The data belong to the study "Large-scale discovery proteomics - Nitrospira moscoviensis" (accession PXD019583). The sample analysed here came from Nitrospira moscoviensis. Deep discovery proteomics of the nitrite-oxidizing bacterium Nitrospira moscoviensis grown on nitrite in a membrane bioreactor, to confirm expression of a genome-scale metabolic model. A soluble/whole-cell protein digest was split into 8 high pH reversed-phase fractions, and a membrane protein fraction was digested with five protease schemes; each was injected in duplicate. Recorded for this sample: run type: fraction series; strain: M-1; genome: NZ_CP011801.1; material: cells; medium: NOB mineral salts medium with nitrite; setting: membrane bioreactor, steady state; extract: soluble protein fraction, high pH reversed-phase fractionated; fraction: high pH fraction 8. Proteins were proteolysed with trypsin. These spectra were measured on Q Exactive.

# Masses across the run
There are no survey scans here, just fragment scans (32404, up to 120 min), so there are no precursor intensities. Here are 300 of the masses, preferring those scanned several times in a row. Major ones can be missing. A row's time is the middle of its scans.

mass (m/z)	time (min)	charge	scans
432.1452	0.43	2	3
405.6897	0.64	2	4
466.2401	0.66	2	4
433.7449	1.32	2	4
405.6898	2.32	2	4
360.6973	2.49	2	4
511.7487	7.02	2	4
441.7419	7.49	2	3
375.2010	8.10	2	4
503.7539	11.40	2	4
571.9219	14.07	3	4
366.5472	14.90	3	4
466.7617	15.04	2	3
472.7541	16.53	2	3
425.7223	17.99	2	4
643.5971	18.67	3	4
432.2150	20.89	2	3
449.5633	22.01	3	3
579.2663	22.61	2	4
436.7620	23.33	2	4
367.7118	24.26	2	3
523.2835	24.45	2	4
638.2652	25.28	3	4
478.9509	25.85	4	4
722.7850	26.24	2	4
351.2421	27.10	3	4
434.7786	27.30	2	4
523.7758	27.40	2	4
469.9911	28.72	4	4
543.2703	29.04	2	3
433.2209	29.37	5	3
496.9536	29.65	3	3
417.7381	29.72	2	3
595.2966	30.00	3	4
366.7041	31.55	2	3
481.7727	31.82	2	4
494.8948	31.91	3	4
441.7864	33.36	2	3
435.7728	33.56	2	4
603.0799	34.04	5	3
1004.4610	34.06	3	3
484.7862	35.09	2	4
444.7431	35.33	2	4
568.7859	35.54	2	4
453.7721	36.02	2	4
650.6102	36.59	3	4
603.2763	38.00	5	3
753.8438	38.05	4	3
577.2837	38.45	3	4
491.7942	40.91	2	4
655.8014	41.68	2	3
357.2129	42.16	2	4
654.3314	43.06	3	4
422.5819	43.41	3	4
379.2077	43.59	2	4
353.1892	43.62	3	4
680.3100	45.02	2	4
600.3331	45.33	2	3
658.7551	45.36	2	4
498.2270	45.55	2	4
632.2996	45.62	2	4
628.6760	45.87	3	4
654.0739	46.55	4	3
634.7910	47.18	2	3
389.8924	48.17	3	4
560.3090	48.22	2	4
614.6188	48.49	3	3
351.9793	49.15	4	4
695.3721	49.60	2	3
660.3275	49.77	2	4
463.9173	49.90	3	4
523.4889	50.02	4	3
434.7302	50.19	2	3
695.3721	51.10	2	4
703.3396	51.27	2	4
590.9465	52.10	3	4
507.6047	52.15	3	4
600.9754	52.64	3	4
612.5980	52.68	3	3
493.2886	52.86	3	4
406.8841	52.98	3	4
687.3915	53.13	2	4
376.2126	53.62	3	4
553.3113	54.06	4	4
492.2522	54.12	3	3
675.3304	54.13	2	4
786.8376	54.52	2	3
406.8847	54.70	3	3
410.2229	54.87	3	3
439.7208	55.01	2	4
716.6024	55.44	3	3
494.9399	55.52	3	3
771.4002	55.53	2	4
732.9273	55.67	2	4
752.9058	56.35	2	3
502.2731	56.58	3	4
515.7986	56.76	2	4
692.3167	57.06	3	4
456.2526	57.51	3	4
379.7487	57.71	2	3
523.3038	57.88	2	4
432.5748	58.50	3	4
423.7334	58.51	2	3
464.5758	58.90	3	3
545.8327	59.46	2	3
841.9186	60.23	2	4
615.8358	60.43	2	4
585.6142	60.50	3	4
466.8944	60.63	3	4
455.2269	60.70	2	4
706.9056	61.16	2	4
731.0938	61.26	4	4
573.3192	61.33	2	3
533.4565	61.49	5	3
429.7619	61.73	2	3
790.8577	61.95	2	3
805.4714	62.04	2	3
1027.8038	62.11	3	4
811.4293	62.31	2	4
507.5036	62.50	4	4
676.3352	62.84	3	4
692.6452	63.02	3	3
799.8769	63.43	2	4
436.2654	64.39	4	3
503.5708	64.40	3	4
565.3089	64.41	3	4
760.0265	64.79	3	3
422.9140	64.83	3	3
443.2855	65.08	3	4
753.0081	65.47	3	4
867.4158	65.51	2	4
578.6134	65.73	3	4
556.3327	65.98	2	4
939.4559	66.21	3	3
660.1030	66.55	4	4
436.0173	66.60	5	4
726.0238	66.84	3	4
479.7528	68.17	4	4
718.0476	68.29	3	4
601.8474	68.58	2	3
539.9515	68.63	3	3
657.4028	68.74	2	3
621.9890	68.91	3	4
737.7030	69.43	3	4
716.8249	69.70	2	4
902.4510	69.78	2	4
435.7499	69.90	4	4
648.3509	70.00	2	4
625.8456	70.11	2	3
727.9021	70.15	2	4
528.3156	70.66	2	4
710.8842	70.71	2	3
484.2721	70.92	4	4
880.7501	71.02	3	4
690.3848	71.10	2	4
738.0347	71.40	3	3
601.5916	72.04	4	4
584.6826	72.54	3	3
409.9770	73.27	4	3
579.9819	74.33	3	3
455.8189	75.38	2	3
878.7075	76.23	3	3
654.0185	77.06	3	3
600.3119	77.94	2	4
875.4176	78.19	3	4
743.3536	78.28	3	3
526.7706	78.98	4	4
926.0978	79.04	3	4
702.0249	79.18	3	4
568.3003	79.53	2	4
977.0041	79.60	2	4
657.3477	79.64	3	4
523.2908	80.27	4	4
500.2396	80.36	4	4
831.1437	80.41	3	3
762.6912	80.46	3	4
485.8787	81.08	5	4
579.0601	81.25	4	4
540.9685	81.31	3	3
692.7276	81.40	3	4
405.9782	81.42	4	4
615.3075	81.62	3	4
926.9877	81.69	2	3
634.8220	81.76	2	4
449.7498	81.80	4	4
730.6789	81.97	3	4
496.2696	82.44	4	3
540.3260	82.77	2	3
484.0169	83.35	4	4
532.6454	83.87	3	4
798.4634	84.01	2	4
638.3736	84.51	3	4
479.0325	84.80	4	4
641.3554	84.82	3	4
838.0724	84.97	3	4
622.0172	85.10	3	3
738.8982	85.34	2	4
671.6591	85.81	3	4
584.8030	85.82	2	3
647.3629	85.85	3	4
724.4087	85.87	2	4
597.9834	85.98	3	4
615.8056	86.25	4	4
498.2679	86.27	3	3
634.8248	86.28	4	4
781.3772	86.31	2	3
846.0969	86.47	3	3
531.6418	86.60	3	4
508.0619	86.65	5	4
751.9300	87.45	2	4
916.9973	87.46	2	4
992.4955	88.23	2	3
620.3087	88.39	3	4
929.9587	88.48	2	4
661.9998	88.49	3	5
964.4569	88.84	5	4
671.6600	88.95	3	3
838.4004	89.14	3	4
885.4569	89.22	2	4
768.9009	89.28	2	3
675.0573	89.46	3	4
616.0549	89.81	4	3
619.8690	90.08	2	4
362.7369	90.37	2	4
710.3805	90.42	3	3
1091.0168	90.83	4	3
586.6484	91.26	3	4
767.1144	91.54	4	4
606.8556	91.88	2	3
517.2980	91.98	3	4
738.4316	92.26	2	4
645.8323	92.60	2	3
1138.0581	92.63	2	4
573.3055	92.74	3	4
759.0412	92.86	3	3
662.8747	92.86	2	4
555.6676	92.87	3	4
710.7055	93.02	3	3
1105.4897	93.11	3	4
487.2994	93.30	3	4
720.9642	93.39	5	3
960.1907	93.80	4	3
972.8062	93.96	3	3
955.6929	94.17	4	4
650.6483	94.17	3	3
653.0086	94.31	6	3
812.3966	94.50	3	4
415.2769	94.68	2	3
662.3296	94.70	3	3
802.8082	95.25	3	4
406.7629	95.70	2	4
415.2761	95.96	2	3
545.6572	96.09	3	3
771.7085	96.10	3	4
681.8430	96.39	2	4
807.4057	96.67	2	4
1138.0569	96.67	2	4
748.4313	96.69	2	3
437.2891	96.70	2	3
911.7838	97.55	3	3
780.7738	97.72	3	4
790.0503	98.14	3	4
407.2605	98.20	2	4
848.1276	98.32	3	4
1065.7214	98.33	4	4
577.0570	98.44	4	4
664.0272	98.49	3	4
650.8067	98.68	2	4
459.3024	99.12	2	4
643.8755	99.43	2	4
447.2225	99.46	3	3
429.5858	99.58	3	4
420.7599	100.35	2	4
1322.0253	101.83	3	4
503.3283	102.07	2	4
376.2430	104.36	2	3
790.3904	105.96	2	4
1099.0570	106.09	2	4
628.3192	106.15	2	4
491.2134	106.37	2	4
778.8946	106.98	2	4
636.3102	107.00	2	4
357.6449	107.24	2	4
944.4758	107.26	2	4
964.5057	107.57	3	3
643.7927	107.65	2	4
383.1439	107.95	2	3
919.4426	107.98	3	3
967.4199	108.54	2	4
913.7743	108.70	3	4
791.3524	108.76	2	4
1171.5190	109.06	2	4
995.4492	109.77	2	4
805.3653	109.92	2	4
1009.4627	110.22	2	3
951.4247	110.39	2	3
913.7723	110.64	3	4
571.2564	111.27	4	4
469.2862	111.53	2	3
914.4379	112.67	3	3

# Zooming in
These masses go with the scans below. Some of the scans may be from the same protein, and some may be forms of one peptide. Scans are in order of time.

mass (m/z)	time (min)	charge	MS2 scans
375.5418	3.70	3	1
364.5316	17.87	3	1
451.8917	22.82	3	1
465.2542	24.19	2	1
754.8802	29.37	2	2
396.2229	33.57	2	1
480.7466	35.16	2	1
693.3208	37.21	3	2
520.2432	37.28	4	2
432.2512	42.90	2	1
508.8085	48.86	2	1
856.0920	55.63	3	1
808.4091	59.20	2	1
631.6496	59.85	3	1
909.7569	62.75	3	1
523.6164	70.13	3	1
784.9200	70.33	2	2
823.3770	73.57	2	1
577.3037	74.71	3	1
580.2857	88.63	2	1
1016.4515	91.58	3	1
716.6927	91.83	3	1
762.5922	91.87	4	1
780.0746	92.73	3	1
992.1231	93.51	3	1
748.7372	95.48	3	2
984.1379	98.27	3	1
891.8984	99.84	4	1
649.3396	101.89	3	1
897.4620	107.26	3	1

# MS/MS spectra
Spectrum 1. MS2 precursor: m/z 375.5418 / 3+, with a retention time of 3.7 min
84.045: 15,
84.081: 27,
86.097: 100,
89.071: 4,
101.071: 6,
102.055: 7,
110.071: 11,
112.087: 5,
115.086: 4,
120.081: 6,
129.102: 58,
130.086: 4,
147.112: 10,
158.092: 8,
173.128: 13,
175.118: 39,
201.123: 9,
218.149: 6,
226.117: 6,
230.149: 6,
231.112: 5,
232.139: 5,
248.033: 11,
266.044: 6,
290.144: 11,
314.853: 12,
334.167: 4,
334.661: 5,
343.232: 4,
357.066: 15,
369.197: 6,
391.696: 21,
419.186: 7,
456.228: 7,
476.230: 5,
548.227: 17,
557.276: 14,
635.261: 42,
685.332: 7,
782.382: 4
First choice: TKLPQTSHGR - 0.99
From: Uncharacterized protein (NITMOv2_3097, A0A0K2GEW9)
Peaks accounted for: 86.097 (imm L/I); 175.118 (y1); 84.081 (imm K-17); 391.696 (y7^2); 84.045 (imm Q-17); 557.276 (y5); 110.071 (imm H); 158.092 (y1-17); 685.332 (y6); 456.228 (y4); 226.117 (internal PQ); 230.149 (b2); 101.071 (imm Q); 369.197 (y3); 112.087 (imm R-17); 334.661 (y6-17^2); 232.139 (y2); 782.382 (y7); 343.232 (b3); 334.167 (y6-18^2)

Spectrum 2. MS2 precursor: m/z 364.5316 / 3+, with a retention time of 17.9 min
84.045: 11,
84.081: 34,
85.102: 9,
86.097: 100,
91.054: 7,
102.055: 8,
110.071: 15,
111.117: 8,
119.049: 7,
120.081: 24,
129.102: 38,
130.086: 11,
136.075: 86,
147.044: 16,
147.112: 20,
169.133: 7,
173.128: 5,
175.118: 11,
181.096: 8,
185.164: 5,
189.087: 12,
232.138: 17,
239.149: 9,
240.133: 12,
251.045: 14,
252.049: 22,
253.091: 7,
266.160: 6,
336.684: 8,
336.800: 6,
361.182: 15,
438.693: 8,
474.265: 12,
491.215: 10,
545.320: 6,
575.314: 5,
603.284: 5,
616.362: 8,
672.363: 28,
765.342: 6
First choice: YQKPTIEGR - 0.99
From: Putative NiFe hydrogenase large subunit (NITMOv2_1640, A0A088NAA0)
Peaks accounted for: 86.097 (imm L/I); 136.075 (imm Y); 84.081 (imm K-17); 672.363 (y6); 232.138 (y2); 361.182 (y3); 474.265 (y4); 175.118 (y1); 84.045 (imm E-18); 181.096 (y3^2); 102.055 (imm E); 336.684 (y6^2); 575.314 (y5)

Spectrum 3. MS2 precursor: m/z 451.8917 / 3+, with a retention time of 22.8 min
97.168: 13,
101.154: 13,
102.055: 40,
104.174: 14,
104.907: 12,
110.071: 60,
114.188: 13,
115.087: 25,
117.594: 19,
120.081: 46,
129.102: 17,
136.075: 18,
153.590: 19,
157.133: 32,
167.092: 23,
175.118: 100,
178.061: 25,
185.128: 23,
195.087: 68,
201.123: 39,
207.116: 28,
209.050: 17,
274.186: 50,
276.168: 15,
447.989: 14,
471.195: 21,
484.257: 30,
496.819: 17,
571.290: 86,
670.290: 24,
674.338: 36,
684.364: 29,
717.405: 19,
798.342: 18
First choice: GHFEQALSAHTR - 0.99
From: Uncharacterized protein (NITMOv2_3097, A0A0K2GEW9)
Peaks accounted for: 175.118 (y1); 571.290 (y5); 195.087 (b2); 110.071 (imm H); 120.081 (imm F); 102.055 (imm E); 201.123 (internal LS); 157.133 (internal AL-28); 484.257 (y4); 207.116 (y3^2); 670.290 (b6); 185.128 (internal AL); 167.092 (a2); 471.195 (b4); 276.168 (y2)

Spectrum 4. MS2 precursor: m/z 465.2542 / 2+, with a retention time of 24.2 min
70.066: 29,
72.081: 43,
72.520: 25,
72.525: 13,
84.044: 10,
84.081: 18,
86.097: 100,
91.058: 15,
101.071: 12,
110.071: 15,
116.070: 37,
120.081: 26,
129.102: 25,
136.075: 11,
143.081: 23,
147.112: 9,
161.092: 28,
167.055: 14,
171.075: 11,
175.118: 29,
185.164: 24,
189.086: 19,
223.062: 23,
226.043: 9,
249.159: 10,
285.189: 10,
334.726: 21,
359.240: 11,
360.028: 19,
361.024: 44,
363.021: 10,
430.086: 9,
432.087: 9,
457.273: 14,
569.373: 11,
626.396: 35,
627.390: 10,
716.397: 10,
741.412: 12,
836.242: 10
First choice: STDGPLLAR - 0.99
From: Putative transcription regulator with HTH domain (NITMOv2_4357, A0A0K2GIE3)
Peaks accounted for: 86.097 (imm L/I); 626.396 (y6); 175.118 (y1); 70.066 (imm P); 161.092 (a2); 189.086 (b2); 741.412 (y7); 569.373 (y5); 359.240 (y3); 171.075 (b2-18); 285.189 (y5^2)

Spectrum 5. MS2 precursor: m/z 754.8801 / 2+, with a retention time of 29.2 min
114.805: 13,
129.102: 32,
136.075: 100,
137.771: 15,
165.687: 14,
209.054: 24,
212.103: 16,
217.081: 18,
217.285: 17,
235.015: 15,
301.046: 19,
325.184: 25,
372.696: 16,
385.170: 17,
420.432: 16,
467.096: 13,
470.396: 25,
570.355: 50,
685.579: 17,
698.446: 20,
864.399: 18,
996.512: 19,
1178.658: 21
First choice: SDYGTDTAKPNLVK - 0.60
From: Uncharacterized protein (NITMOv2_1768, A0A0K2GB67), if the peptide is right
Peaks accounted for: 136.075 (imm Y); 570.355 (y5); 129.102 (y1-18); 698.446 (y6)

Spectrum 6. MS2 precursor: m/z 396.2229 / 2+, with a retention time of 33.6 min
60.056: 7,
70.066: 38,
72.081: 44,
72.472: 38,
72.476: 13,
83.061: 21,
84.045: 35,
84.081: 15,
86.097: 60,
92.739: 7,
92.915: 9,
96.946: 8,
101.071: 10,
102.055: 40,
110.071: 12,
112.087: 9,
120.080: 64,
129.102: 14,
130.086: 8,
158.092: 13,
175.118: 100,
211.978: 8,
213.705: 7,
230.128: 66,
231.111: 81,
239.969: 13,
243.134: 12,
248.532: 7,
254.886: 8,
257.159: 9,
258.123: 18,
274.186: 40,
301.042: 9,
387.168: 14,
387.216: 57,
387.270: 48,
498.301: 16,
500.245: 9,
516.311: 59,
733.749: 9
First choice: not identified

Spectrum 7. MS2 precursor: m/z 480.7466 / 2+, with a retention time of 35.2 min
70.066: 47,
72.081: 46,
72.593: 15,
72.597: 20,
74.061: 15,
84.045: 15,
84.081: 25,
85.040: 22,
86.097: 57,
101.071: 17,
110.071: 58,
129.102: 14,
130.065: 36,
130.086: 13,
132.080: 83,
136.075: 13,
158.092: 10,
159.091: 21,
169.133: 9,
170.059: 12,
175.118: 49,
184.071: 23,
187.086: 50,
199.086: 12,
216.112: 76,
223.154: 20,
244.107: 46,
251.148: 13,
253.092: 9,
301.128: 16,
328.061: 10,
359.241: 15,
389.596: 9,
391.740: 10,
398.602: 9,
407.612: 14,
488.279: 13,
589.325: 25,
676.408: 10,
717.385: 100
First choice: GWGATEAIR - 0.99
From: Putative NiFe hydrogenase large subunit (NITMOv2_1640, A0A088NAA0)
Peaks accounted for: 717.385 (y7); 216.112 (a2); 86.097 (imm L/I); 175.118 (y1); 244.107 (b2); 589.325 (y5); 159.091 (imm W); 301.128 (b3); 74.061 (imm T); 359.241 (y3); 84.045 (imm E-18); 488.279 (y4); 158.092 (y1-17)

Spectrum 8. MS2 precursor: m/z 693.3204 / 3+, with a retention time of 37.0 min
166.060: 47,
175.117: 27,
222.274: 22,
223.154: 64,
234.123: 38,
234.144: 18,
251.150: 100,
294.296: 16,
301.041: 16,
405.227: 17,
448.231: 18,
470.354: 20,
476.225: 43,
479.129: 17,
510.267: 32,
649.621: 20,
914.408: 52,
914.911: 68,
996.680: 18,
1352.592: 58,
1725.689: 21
First choice: LHPSGPHPGLSDEEDSTFR - 0.60
From: Uncharacterized protein (NITMOv2_3097, A0A0K2GEW9), if the peptide is right
Peaks accounted for: 251.150 (b2); 914.911 (y17^2 isotope); 223.154 (a2); 1352.592 (y12); 914.408 (y17^2); 476.225 (internal PSGPH); 510.267 (y4); 175.117 (y1); 405.227 (y3-18)

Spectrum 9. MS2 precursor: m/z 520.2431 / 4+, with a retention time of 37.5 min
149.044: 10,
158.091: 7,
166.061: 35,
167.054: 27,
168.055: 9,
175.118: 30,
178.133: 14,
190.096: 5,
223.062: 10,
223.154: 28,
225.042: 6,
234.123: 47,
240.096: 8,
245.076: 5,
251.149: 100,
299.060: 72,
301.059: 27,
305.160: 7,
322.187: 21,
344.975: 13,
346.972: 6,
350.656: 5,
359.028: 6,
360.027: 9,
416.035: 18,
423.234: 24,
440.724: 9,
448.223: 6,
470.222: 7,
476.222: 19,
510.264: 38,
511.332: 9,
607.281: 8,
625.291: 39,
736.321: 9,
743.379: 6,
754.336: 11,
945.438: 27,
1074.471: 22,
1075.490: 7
First choice: LHPSGPHPGLSDEEDSTFR - 0.90
From: Uncharacterized protein (NITMOv2_3097, A0A0K2GEW9)
Peaks accounted for: 251.149 (b2); 625.291 (y5); 510.264 (y4); 175.118 (y1); 223.154 (a2); 423.234 (y3); 322.187 (y2); 476.222 (internal PSGPH); 754.336 (y6); 736.321 (y6-18); 440.724 (b9^2); 607.281 (y5-18); 305.160 (y2-17); 470.222 (internal PGLSD); 158.091 (y1-17); 245.076 (internal DE)

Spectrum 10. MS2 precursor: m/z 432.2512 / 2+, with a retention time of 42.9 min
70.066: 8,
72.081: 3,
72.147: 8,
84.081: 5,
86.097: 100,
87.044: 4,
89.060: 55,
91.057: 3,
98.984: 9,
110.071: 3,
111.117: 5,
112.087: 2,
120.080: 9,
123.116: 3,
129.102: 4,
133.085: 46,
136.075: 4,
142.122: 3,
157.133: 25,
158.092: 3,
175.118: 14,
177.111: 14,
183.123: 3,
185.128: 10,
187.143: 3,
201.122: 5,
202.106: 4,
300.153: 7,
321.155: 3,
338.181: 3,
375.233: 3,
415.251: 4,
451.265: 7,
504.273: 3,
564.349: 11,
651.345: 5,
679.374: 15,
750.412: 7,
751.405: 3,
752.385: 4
First choice: LADLIYR - 0.50; or LADILYR - 0.50
From: Phosphate transport regulator (NITMOv2_0712, A0A0K2G864)
Peaks accounted for (best match): 86.097 (imm L/I); 157.133 (a2); 679.374 (y5); 175.118 (y1); 564.349 (y4); 185.128 (b2); 451.265 (y3); 750.412 (y6); 300.153 (b3); 136.075 (imm Y); 338.181 (y2); 321.155 (y2-17); 158.092 (y1-17); 112.087 (imm R-17)

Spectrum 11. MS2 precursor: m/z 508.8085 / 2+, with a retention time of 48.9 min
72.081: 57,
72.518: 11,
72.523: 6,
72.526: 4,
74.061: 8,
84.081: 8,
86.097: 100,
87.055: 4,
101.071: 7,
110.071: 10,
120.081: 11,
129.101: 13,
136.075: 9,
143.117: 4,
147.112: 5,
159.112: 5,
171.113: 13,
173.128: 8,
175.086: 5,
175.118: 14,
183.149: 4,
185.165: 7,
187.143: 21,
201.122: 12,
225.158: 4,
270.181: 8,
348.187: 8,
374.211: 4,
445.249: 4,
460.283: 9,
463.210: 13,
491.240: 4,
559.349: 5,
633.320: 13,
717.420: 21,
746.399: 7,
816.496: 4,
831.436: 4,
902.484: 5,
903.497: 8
First choice: LSVGTVLTAR - 0.99
From: BioF2-like acetyltransferase domain-containing protein (NITMOv2_3382, A0A0K2GFZ2)
Peaks accounted for: 86.097 (imm L/I); 72.081 (imm V); 717.420 (y7); 175.118 (y1); 201.122 (b2); 460.283 (y4); 173.128 (a2); 74.061 (imm T); 559.349 (y5); 816.496 (y8)

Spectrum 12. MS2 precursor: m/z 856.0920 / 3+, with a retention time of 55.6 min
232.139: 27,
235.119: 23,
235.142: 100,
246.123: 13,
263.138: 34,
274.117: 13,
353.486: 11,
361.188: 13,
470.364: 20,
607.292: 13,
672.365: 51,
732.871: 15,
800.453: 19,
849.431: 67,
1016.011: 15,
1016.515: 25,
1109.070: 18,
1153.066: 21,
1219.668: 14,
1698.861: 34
Relative to scan 2, the neutral mass is about 1474.68 Da heavier. Recurring here: that scan's y2, y3 and y6.
First choice: YVSWGYLPHEDKYQKPTIEGR - 0.90
From: Putative NiFe hydrogenase large subunit (NITMOv2_1640, A0A088NAA0)
Peaks accounted for: 235.142 (a2); 849.431 (y14^2); 672.365 (y6); 263.138 (b2); 232.139 (y2); 1016.515 (y17^2 isotope); 235.119 (internal PH); 800.453 (y7); 1109.070 (y18^2); 1016.011 (y17^2); 1219.668 (y10); 361.188 (y3); 246.123 (internal SW-28); 274.117 (internal SW)

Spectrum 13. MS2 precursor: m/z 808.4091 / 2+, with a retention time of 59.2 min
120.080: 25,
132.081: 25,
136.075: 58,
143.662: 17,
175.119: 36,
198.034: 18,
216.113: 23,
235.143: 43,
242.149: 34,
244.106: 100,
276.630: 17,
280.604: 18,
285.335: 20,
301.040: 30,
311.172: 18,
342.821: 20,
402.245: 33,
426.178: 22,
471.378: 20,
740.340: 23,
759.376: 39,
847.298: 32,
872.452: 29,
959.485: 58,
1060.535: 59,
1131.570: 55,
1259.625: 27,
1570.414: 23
First choice: GWIQATSINQDNIR - 0.99
From: Putative transcription regulator with HTH domain (NITMOv2_4357, A0A0K2GIE3)
Peaks accounted for: 244.106 (b2); 1060.535 (y9); 959.485 (y8); 1131.570 (y10); 759.376 (y6); 175.119 (y1); 242.149 (internal IQ); 402.245 (y3); 872.452 (y7); 1259.625 (y11); 216.113 (a2)

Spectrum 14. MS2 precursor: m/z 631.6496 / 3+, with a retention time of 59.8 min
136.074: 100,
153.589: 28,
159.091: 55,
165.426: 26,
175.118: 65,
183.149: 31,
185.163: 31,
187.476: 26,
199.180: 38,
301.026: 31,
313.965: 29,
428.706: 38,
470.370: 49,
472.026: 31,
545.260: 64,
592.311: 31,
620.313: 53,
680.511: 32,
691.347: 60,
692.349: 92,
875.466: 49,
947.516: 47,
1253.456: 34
First choice: SHRPVDYYALAAWSTR - 0.90
From: Putative transcription regulator with HTH domain (NITMOv2_4357, A0A0K2GIE3)
Peaks accounted for: 136.074 (imm Y); 692.349 (b6); 175.118 (y1); 545.260 (b9^2); 691.347 (y6); 159.091 (imm W); 620.313 (y5); 875.466 (y8)

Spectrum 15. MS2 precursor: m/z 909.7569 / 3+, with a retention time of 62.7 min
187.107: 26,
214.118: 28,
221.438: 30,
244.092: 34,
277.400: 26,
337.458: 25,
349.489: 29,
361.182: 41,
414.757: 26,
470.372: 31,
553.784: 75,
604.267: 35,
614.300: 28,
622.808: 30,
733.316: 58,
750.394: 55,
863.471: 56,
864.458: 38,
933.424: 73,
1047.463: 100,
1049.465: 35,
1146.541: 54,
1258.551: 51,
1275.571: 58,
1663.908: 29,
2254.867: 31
First choice: VNLSHAQINEC[Carbamidomethyl]SVEVNSLENEADR - 0.90
From: Phosphate transport regulator (NITMOv2_0712, A0A0K2G864)
Peaks accounted for: 1047.463 (y9); 553.784 (b10^2); 933.424 (y8); 733.316 (y6); 1275.571 (y11); 863.471 (b8); 750.394 (b7); 1146.541 (y10); 1258.551 (y11-17); 361.182 (y3); 604.267 (y5); 244.092 (internal NE); 214.118 (b2); 187.107 (internal SV)

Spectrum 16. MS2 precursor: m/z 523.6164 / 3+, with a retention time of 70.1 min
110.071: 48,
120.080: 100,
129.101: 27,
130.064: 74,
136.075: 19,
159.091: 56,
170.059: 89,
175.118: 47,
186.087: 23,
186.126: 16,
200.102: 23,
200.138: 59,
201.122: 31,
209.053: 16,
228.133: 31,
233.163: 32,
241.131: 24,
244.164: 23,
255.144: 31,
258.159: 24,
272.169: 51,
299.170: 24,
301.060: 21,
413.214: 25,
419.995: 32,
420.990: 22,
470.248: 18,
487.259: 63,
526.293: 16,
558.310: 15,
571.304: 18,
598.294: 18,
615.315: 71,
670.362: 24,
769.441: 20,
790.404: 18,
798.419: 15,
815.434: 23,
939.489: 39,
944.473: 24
First choice: NLGQIVESLQSQPR - 0.99
From: Putative NiFe hydrogenase large subunit (NITMOv2_1640, A0A088NAA0)
Peaks accounted for: 615.315 (y5); 487.259 (y4); 200.138 (a2); 272.169 (y2); 175.118 (y1); 255.144 (y2-17); 228.133 (b2); 413.214 (b4); 299.170 (internal LGQ); 944.473 (y8); 815.434 (y7); 598.294 (y5-17); 526.293 (b5)

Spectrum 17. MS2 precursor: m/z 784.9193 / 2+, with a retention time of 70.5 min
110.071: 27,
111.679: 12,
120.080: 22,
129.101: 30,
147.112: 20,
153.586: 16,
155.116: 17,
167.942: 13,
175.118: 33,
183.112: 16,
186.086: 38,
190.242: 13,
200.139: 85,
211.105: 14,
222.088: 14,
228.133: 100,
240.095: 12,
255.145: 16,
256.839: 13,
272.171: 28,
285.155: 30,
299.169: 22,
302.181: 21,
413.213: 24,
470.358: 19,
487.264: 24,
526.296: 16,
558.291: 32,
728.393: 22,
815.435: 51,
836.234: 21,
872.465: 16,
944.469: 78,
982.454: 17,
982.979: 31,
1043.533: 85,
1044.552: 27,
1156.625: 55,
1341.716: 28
Same neutral mass as scan 16, in a different charge state and at about the same time. Shared peaks include scan 16's b2, b4, b5, y1, y2, y4, y7 and y8.
First choice: NLGQIVESLQSQPR - 0.99
From: Putative NiFe hydrogenase large subunit (NITMOv2_1640, A0A088NAA0)
Peaks accounted for: 228.133 (b2); 200.139 (a2); 1043.533 (y9); 944.469 (y8); 1156.625 (y10); 815.435 (y7); 186.086 (internal GQ); 175.118 (y1); 285.155 (b3); 1341.716 (y12); 272.171 (y2); 487.264 (y4); 413.213 (b4); 299.169 (internal LGQ); 728.393 (y6); 526.296 (b5); 255.145 (y2-17); 211.105 (b2-17)

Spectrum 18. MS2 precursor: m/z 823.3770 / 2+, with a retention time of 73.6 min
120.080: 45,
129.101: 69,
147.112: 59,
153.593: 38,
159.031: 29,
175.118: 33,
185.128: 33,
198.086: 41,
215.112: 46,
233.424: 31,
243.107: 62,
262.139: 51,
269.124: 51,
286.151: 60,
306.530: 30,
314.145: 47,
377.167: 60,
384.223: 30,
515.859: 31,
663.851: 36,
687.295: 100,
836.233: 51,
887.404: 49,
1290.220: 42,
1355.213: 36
First choice: AGGGAMNSLTVYFDDK - 0.90
From: Uncharacterized protein (NITMOv2_1768, A0A0K2GB67)
Peaks accounted for: 687.295 (y5); 129.101 (y1-18); 243.107 (b4); 377.167 (y3); 286.151 (a5); 147.112 (y1); 262.139 (y2); 887.404 (y7); 314.145 (b5); 215.112 (a4); 120.080 (imm F)

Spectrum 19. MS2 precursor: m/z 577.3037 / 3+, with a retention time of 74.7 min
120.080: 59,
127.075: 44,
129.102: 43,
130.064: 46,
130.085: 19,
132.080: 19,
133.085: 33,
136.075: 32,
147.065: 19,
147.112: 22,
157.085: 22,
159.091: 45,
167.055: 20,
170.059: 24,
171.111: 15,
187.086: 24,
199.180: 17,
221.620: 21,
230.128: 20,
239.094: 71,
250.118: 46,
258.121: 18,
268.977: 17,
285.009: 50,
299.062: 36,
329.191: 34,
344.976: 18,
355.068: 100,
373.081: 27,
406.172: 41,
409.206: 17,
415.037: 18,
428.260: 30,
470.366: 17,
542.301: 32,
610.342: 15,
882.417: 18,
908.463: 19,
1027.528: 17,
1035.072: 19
First choice: NYQIIAPTTWNVGPR - 0.90
From: Putative NiFe hydrogenase large subunit (NITMOv2_1640, A0A088NAA0)
Peaks accounted for: 250.118 (a2); 159.091 (imm W); 406.172 (b3); 329.191 (y3); 542.301 (y5); 136.075 (imm Y); 428.260 (y4); 1027.528 (y9)

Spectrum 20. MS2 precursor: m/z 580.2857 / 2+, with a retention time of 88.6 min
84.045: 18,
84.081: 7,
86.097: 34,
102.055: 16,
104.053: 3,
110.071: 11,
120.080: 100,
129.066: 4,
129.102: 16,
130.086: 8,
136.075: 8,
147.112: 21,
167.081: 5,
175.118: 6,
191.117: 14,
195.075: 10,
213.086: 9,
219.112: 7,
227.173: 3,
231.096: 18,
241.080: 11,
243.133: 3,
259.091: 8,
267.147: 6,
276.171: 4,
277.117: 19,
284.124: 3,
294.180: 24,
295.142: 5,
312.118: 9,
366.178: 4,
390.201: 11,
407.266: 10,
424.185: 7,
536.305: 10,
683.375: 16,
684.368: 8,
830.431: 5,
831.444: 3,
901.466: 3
First choice: EEAFFELFK - 0.99
From: Phosphate transport regulator (NITMOv2_0712, A0A0K2G864)
Peaks accounted for: 120.080 (imm F); 86.097 (imm L/I); 294.180 (y2); 147.112 (y1); 277.117 (internal FE); 84.045 (imm E-18); 231.096 (a2); 683.375 (y5); 102.055 (a1); 129.102 (y1-18); 191.117 (internal AF-28); 390.201 (internal FEL); 241.080 (b2-18); 407.266 (y3); 536.305 (y4); 312.118 (b3-18); 130.086 (y1-17); 259.091 (b2); 219.112 (internal AF); 84.081 (imm K-17); 424.185 (internal FFE); 267.147 (internal FF-28); 295.142 (internal FF); 830.431 (y6); 366.178 (internal AFF); 276.171 (y2-18); 901.466 (y7); 243.133 (internal EL)

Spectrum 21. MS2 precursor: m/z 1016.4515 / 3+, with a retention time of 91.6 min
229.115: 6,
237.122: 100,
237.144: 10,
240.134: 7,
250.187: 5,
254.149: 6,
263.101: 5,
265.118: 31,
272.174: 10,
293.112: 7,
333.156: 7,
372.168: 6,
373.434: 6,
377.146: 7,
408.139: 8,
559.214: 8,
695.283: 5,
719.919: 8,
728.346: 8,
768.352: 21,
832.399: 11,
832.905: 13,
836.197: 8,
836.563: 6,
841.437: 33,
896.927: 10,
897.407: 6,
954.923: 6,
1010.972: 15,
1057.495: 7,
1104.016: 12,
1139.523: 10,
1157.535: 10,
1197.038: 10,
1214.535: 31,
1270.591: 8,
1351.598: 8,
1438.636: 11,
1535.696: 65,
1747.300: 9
First choice: TYEDFNAWLDEKPSHGNSDLGFYWR - 0.99
From: Putative NiFe hydrogenase large subunit (NITMOv2_1640, A0A088NAA0)
Peaks accounted for: 237.122 (a2); 1535.696 (y13); 841.437 (y6); 265.118 (b2); 768.352 (y13^2); 1010.972 (y17^2); 832.905 (y14^2 isotope); 1104.016 (y18^2); 1438.636 (y12); 832.399 (y14^2); 1157.535 (y9); 1139.523 (y19^2); 896.927 (y15^2); 728.346 (y5); 1351.598 (y11); 408.139 (internal YED); 293.112 (internal YE); 333.156 (internal FNA); 377.146 (internal DFN); 372.168 (internal NAW); 229.115 (internal LD); 263.101 (internal DF)

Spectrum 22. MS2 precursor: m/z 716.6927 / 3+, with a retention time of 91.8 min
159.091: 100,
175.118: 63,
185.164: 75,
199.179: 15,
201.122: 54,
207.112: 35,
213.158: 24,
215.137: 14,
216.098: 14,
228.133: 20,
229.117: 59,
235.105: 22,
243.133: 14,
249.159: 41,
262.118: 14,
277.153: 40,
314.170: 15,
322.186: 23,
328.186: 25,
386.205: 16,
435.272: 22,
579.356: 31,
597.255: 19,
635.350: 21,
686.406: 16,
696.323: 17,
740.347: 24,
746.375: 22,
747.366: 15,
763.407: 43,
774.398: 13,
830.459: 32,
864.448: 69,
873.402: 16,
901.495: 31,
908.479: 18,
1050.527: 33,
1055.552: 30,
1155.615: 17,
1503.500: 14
First choice: VEVDNGVVTNAWTQAELFR - 0.99
From: Putative NiFe hydrogenase large subunit (NITMOv2_1640, A0A088NAA0)
Peaks accounted for: 159.091 (imm W); 864.448 (y7); 175.118 (y1); 229.117 (b2); 201.122 (a2); 763.407 (y6); 1050.527 (y8); 328.186 (b3); 322.186 (y2); 435.272 (y3); 746.375 (y6-17); 635.350 (y5); 597.255 (b6-17); 696.323 (b7-17); 314.170 (internal AEL); 215.137 (internal EL-28); 243.133 (internal EL); 216.098 (internal TN)

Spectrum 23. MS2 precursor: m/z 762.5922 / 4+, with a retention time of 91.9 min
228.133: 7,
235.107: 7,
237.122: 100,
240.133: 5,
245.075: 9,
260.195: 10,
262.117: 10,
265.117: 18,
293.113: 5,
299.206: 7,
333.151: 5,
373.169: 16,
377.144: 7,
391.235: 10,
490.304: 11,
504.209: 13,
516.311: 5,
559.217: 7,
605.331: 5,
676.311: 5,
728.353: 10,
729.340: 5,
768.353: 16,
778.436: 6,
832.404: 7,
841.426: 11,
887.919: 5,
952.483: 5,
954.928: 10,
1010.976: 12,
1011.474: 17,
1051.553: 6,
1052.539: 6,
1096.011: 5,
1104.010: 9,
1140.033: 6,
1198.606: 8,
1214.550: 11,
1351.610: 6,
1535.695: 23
Same neutral mass as scan 21, in a different charge state and at about the same time. Recurring here: scan 21's y5, y6, y11, y13, y13^2, y14^2, y17^2 and y18^2.
First choice: TYEDFNAWLDEKPSHGNSDLGFYWR - 0.90
From: Putative NiFe hydrogenase large subunit (NITMOv2_1640, A0A088NAA0)
Peaks accounted for: 237.122 (a2); 1535.695 (y13); 265.117 (b2); 1011.474 (y17^2 isotope); 373.169 (internal DEK); 768.353 (y13^2); 1010.976 (y17^2); 841.426 (y6); 1214.550 (y10); 728.353 (y5); 262.117 (internal FN); 1104.010 (y18^2); 245.075 (internal ED); 832.404 (y14^2); 377.144 (internal DFN); 1351.610 (y11); 676.311 (y11^2); 887.919 (y15-18^2); 293.113 (internal YE); 333.151 (internal FNA)

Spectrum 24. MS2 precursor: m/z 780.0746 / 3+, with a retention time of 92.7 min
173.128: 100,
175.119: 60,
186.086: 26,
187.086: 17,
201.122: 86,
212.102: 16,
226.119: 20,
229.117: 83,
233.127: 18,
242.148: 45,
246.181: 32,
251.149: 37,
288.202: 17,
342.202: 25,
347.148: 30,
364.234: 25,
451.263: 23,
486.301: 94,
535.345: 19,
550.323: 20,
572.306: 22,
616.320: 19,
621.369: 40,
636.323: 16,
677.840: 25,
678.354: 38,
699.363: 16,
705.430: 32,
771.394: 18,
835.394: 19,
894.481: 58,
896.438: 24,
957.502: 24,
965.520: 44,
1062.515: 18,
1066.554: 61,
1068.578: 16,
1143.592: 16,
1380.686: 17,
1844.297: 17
First choice: unidentified

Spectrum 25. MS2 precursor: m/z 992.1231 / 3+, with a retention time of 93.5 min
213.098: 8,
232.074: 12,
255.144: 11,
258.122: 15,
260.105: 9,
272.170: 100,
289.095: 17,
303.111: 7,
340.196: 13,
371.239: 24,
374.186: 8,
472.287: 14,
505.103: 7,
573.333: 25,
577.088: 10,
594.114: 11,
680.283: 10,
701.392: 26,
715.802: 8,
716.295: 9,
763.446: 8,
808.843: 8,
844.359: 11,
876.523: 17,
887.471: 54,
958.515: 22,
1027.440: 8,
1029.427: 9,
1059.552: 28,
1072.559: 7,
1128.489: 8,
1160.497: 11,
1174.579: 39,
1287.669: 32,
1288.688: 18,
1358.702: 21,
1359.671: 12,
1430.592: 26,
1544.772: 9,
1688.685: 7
First choice: AC[Carbamidomethyl]GIC[Carbamidomethyl]GASHLTC[Carbamidomethyl]AAWALDTAWQTTVPR - 0.99
From: Putative NiFe hydrogenase large subunit (NITMOv2_1640, A0A088NAA0)
Peaks accounted for: 272.170 (y2); 887.471 (y7); 1174.579 (y10); 1287.669 (y11); 1059.552 (y9); 1430.592 (b14); 701.392 (y6); 573.333 (y5); 371.239 (y3); 958.515 (y8); 1358.702 (y12); 289.095 (b3); 258.122 (internal AW); 472.287 (y4); 232.074 (b2); 844.359 (b16^2); 255.144 (y2-17); 680.283 (b13^2); 1544.772 (y13); 715.802 (b14^2); 1027.440 (b10); 808.843 (b15^2); 1128.489 (b11); 303.111 (internal C[Carbamidomethyl]AA)

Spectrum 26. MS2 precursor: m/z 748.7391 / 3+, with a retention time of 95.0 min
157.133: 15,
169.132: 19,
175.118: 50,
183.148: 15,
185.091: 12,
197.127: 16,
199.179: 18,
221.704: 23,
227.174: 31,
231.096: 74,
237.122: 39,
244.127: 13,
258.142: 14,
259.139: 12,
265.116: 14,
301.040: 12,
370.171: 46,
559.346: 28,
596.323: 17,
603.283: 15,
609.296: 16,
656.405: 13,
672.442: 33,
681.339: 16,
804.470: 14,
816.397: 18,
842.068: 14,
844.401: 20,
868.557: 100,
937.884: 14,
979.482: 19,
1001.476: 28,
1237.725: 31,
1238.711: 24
First choice: TYIDGAALMAPSGQPVIGLTLR - 0.90
From: Putative transcription regulator with HTH domain (NITMOv2_4357, A0A0K2GIE3)
Peaks accounted for: 868.557 (y8); 175.118 (y1); 370.171 (internal PSGQ); 237.122 (a2); 672.442 (y6); 1237.725 (y12); 559.346 (y5); 603.283 (b6-18); 265.116 (b2)

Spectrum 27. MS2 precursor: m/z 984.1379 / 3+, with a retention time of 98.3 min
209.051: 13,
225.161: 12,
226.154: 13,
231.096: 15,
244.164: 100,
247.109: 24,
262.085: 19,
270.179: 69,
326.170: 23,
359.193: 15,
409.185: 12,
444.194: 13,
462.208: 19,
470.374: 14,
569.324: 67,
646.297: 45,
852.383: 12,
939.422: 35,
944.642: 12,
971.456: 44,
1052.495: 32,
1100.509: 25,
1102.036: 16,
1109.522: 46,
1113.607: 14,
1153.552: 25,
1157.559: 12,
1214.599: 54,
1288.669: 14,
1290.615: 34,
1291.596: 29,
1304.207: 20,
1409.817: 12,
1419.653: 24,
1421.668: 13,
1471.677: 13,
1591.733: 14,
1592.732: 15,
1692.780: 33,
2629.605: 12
First choice: unknown

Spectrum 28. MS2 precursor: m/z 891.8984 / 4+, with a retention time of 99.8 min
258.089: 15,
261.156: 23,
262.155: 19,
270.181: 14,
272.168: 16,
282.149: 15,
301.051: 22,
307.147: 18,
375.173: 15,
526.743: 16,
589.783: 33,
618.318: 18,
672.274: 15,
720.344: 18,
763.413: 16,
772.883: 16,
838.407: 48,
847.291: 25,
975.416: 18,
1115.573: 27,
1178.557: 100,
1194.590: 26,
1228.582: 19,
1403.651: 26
First choice: GIVDSPIGEFTGAAPC[Carbamidomethyl]WNC[Carbamidomethyl]EPQPGWGYQTQNK - 0.60
From: Uncharacterized protein (NITMOv2_1768, A0A0K2GB67), if the peptide is right
Peaks accounted for: 1178.557 (y10); 838.407 (y7); 589.783 (y10^2); 1403.651 (y12); 261.156 (y2); 618.318 (y5); 258.089 (internal PC[Carbamidomethyl]); 270.181 (b3)

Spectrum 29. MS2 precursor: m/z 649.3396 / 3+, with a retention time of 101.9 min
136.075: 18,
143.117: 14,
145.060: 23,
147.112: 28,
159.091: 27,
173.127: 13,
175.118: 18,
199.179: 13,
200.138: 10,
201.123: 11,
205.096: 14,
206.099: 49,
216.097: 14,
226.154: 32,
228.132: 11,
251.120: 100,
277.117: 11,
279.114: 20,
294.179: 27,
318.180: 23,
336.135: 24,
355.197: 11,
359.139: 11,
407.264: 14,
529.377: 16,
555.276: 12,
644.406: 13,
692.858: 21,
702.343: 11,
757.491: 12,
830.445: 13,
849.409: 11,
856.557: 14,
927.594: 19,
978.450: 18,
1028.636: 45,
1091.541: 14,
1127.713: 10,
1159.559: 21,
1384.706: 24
Against scan 20, the neutral mass is about 786.44 Da heavier. Recurring here: that scan's y1, y2, y3 and y6.
First choice: MFGLIPKEEAFFELFK - 0.99
From: Phosphate transport regulator (NITMOv2_0712, A0A0K2G864)
Peaks accounted for: 251.120 (a2); 147.112 (y1); 294.179 (y2); 1384.706 (y11); 336.135 (b3); 318.180 (internal FGL); 692.858 (y11^2); 1159.559 (y9); 279.114 (b2); 407.264 (y3); 830.445 (y6); 555.276 (internal PKEEA); 355.197 (internal PKE); 702.343 (internal PKEEAF)
Probable second peptide in the scan: SGANLGSMTVTAVLDLLRK/3 at m/z 649.36, with 145.060 (b2); 216.097 (b3); 529.377 (y4); 644.406 (y5); 757.491 (y6); 856.557 (y7); 927.594 (y8); 1028.636 (y9); 1127.713 (y10)

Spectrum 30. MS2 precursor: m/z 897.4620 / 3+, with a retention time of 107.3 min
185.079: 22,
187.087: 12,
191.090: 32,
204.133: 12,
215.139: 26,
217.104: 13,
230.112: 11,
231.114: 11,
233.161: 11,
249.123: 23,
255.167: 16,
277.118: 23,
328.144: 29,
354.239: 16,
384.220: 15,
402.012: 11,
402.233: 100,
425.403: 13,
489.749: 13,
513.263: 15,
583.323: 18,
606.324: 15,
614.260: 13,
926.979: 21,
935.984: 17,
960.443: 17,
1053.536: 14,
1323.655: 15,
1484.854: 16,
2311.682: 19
First choice: EFLTTLDPPFLQTLLNEWEPTGK with an M+1 precursor - 0.55
From: Uncharacterized protein (NITMOv2_3097, A0A0K2GEW9), if the peptide is right
Peaks accounted for: 402.233 (y4); 249.123 (a2); 277.118 (b2); 926.979 (y16-17^2); 583.323 (internal PPFLQ); 960.443 (y8); 513.263 (y5-18); 384.220 (y4-18); 204.133 (y2)

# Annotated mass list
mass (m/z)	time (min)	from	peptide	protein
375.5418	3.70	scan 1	TKLPQTSHGR	Uncharacterized protein (A0A0K2GEW9)
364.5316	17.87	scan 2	YQKPTIEGR	Putative NiFe hydrogenase large subunit (A0A088NAA0)
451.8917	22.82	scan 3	GHFEQALSAHTR	Uncharacterized protein (A0A0K2GEW9)
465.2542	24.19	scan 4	STDGPLLAR	Putative transcription regulator with HTH domain (A0A0K2GIE3)
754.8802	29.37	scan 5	SDYGTDTAKPNLVK (uncertain)	Uncharacterized protein (A0A0K2GB67), if the peptide is right
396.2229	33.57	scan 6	unlabelled	-
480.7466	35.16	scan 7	GWGATEAIR	Putative NiFe hydrogenase large subunit (A0A088NAA0)
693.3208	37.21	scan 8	LHPSGPHPGLSDEEDSTFR (uncertain)	Uncharacterized protein (A0A0K2GEW9), if the peptide is right
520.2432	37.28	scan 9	LHPSGPHPGLSDEEDSTFR	Uncharacterized protein (A0A0K2GEW9)
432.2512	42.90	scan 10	LADLIYR (I or L uncertain)	Phosphate transport regulator (A0A0K2G864)
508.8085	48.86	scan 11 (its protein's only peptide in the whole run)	LSVGTVLTAR	BioF2-like acetyltransferase domain-containing protein (A0A0K2GFZ2) (rests on one peptide)
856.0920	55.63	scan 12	YVSWGYLPHEDKYQKPTIEGR	Putative NiFe hydrogenase large subunit (A0A088NAA0)
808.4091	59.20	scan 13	GWIQATSINQDNIR	Putative transcription regulator with HTH domain (A0A0K2GIE3)
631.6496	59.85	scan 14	SHRPVDYYALAAWSTR	Putative transcription regulator with HTH domain (A0A0K2GIE3)
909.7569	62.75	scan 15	VNLSHAQINEC[Carbamidomethyl]SVEVNSLENEADR	Phosphate transport regulator (A0A0K2G864)
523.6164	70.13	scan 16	NLGQIVESLQSQPR	Putative NiFe hydrogenase large subunit (A0A088NAA0)
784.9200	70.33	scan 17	NLGQIVESLQSQPR	Putative NiFe hydrogenase large subunit (A0A088NAA0)
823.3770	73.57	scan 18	AGGGAMNSLTVYFDDK	Uncharacterized protein (A0A0K2GB67)
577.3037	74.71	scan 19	NYQIIAPTTWNVGPR	Putative NiFe hydrogenase large subunit (A0A088NAA0)
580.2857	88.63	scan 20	EEAFFELFK	Phosphate transport regulator (A0A0K2G864)
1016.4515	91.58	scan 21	TYEDFNAWLDEKPSHGNSDLGFYWR	Putative NiFe hydrogenase large subunit (A0A088NAA0)
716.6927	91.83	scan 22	VEVDNGVVTNAWTQAELFR	Putative NiFe hydrogenase large subunit (A0A088NAA0)
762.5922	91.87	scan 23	TYEDFNAWLDEKPSHGNSDLGFYWR	Putative NiFe hydrogenase large subunit (A0A088NAA0)
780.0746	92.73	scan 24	unlabelled	-
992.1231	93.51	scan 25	AC[Carbamidomethyl]GIC[Carbamidomethyl]GASHLTC[Carbamidomethyl]AAWALDTAWQTTVPR	Putative NiFe hydrogenase large subunit (A0A088NAA0)
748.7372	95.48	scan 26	TYIDGAALMAPSGQPVIGLTLR	Putative transcription regulator with HTH domain (A0A0K2GIE3)
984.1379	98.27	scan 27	unlabelled	-
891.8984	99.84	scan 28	GIVDSPIGEFTGAAPC[Carbamidomethyl]WNC[Carbamidomethyl]EPQPGWGYQTQNK (uncertain)	Uncharacterized protein (A0A0K2GB67), if the peptide is right
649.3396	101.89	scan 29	MFGLIPKEEAFFELFK	Phosphate transport regulator (A0A0K2G864)
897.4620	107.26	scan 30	EFLTTLDPPFLQTLLNEWEPTGK with an M+1 precursor (uncertain)	Uncharacterized protein (A0A0K2GEW9), if the peptide is right

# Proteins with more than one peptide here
- Scans 1, 3 and 9: 3 peptides of Uncharacterized protein (NITMOv2_3097, A0A0K2GEW9). These scans cover residues 138-149, 179-188 and 222-240 of its 262 residues. Scans 8 and 30 may belong here too.
- Scans 2, 7, 12, 16, 17, 19, 21, 22, 23 and 25: 8 peptides of Putative NiFe hydrogenase large subunit (NITMOv2_1640, A0A088NAA0). These scans cover residues 22-40, 61-87, 94-107, 216-240, 257-277, 434-442 and 458-472 of its 531 residues.
- Scans 4, 13, 14 and 26: 4 peptides of Putative transcription regulator with HTH domain (NITMOv2_4357, A0A0K2GIE3). These scans cover residues 155-168, 196-211, 244-252 and 271-292 of its 413 residues.
- Scans 10, 15, 20 and 29: 4 peptides of Phosphate transport regulator (NITMOv2_0712, A0A0K2G864). These scans cover residues 1-16, 113-119 and 131-154 of its 205 residues.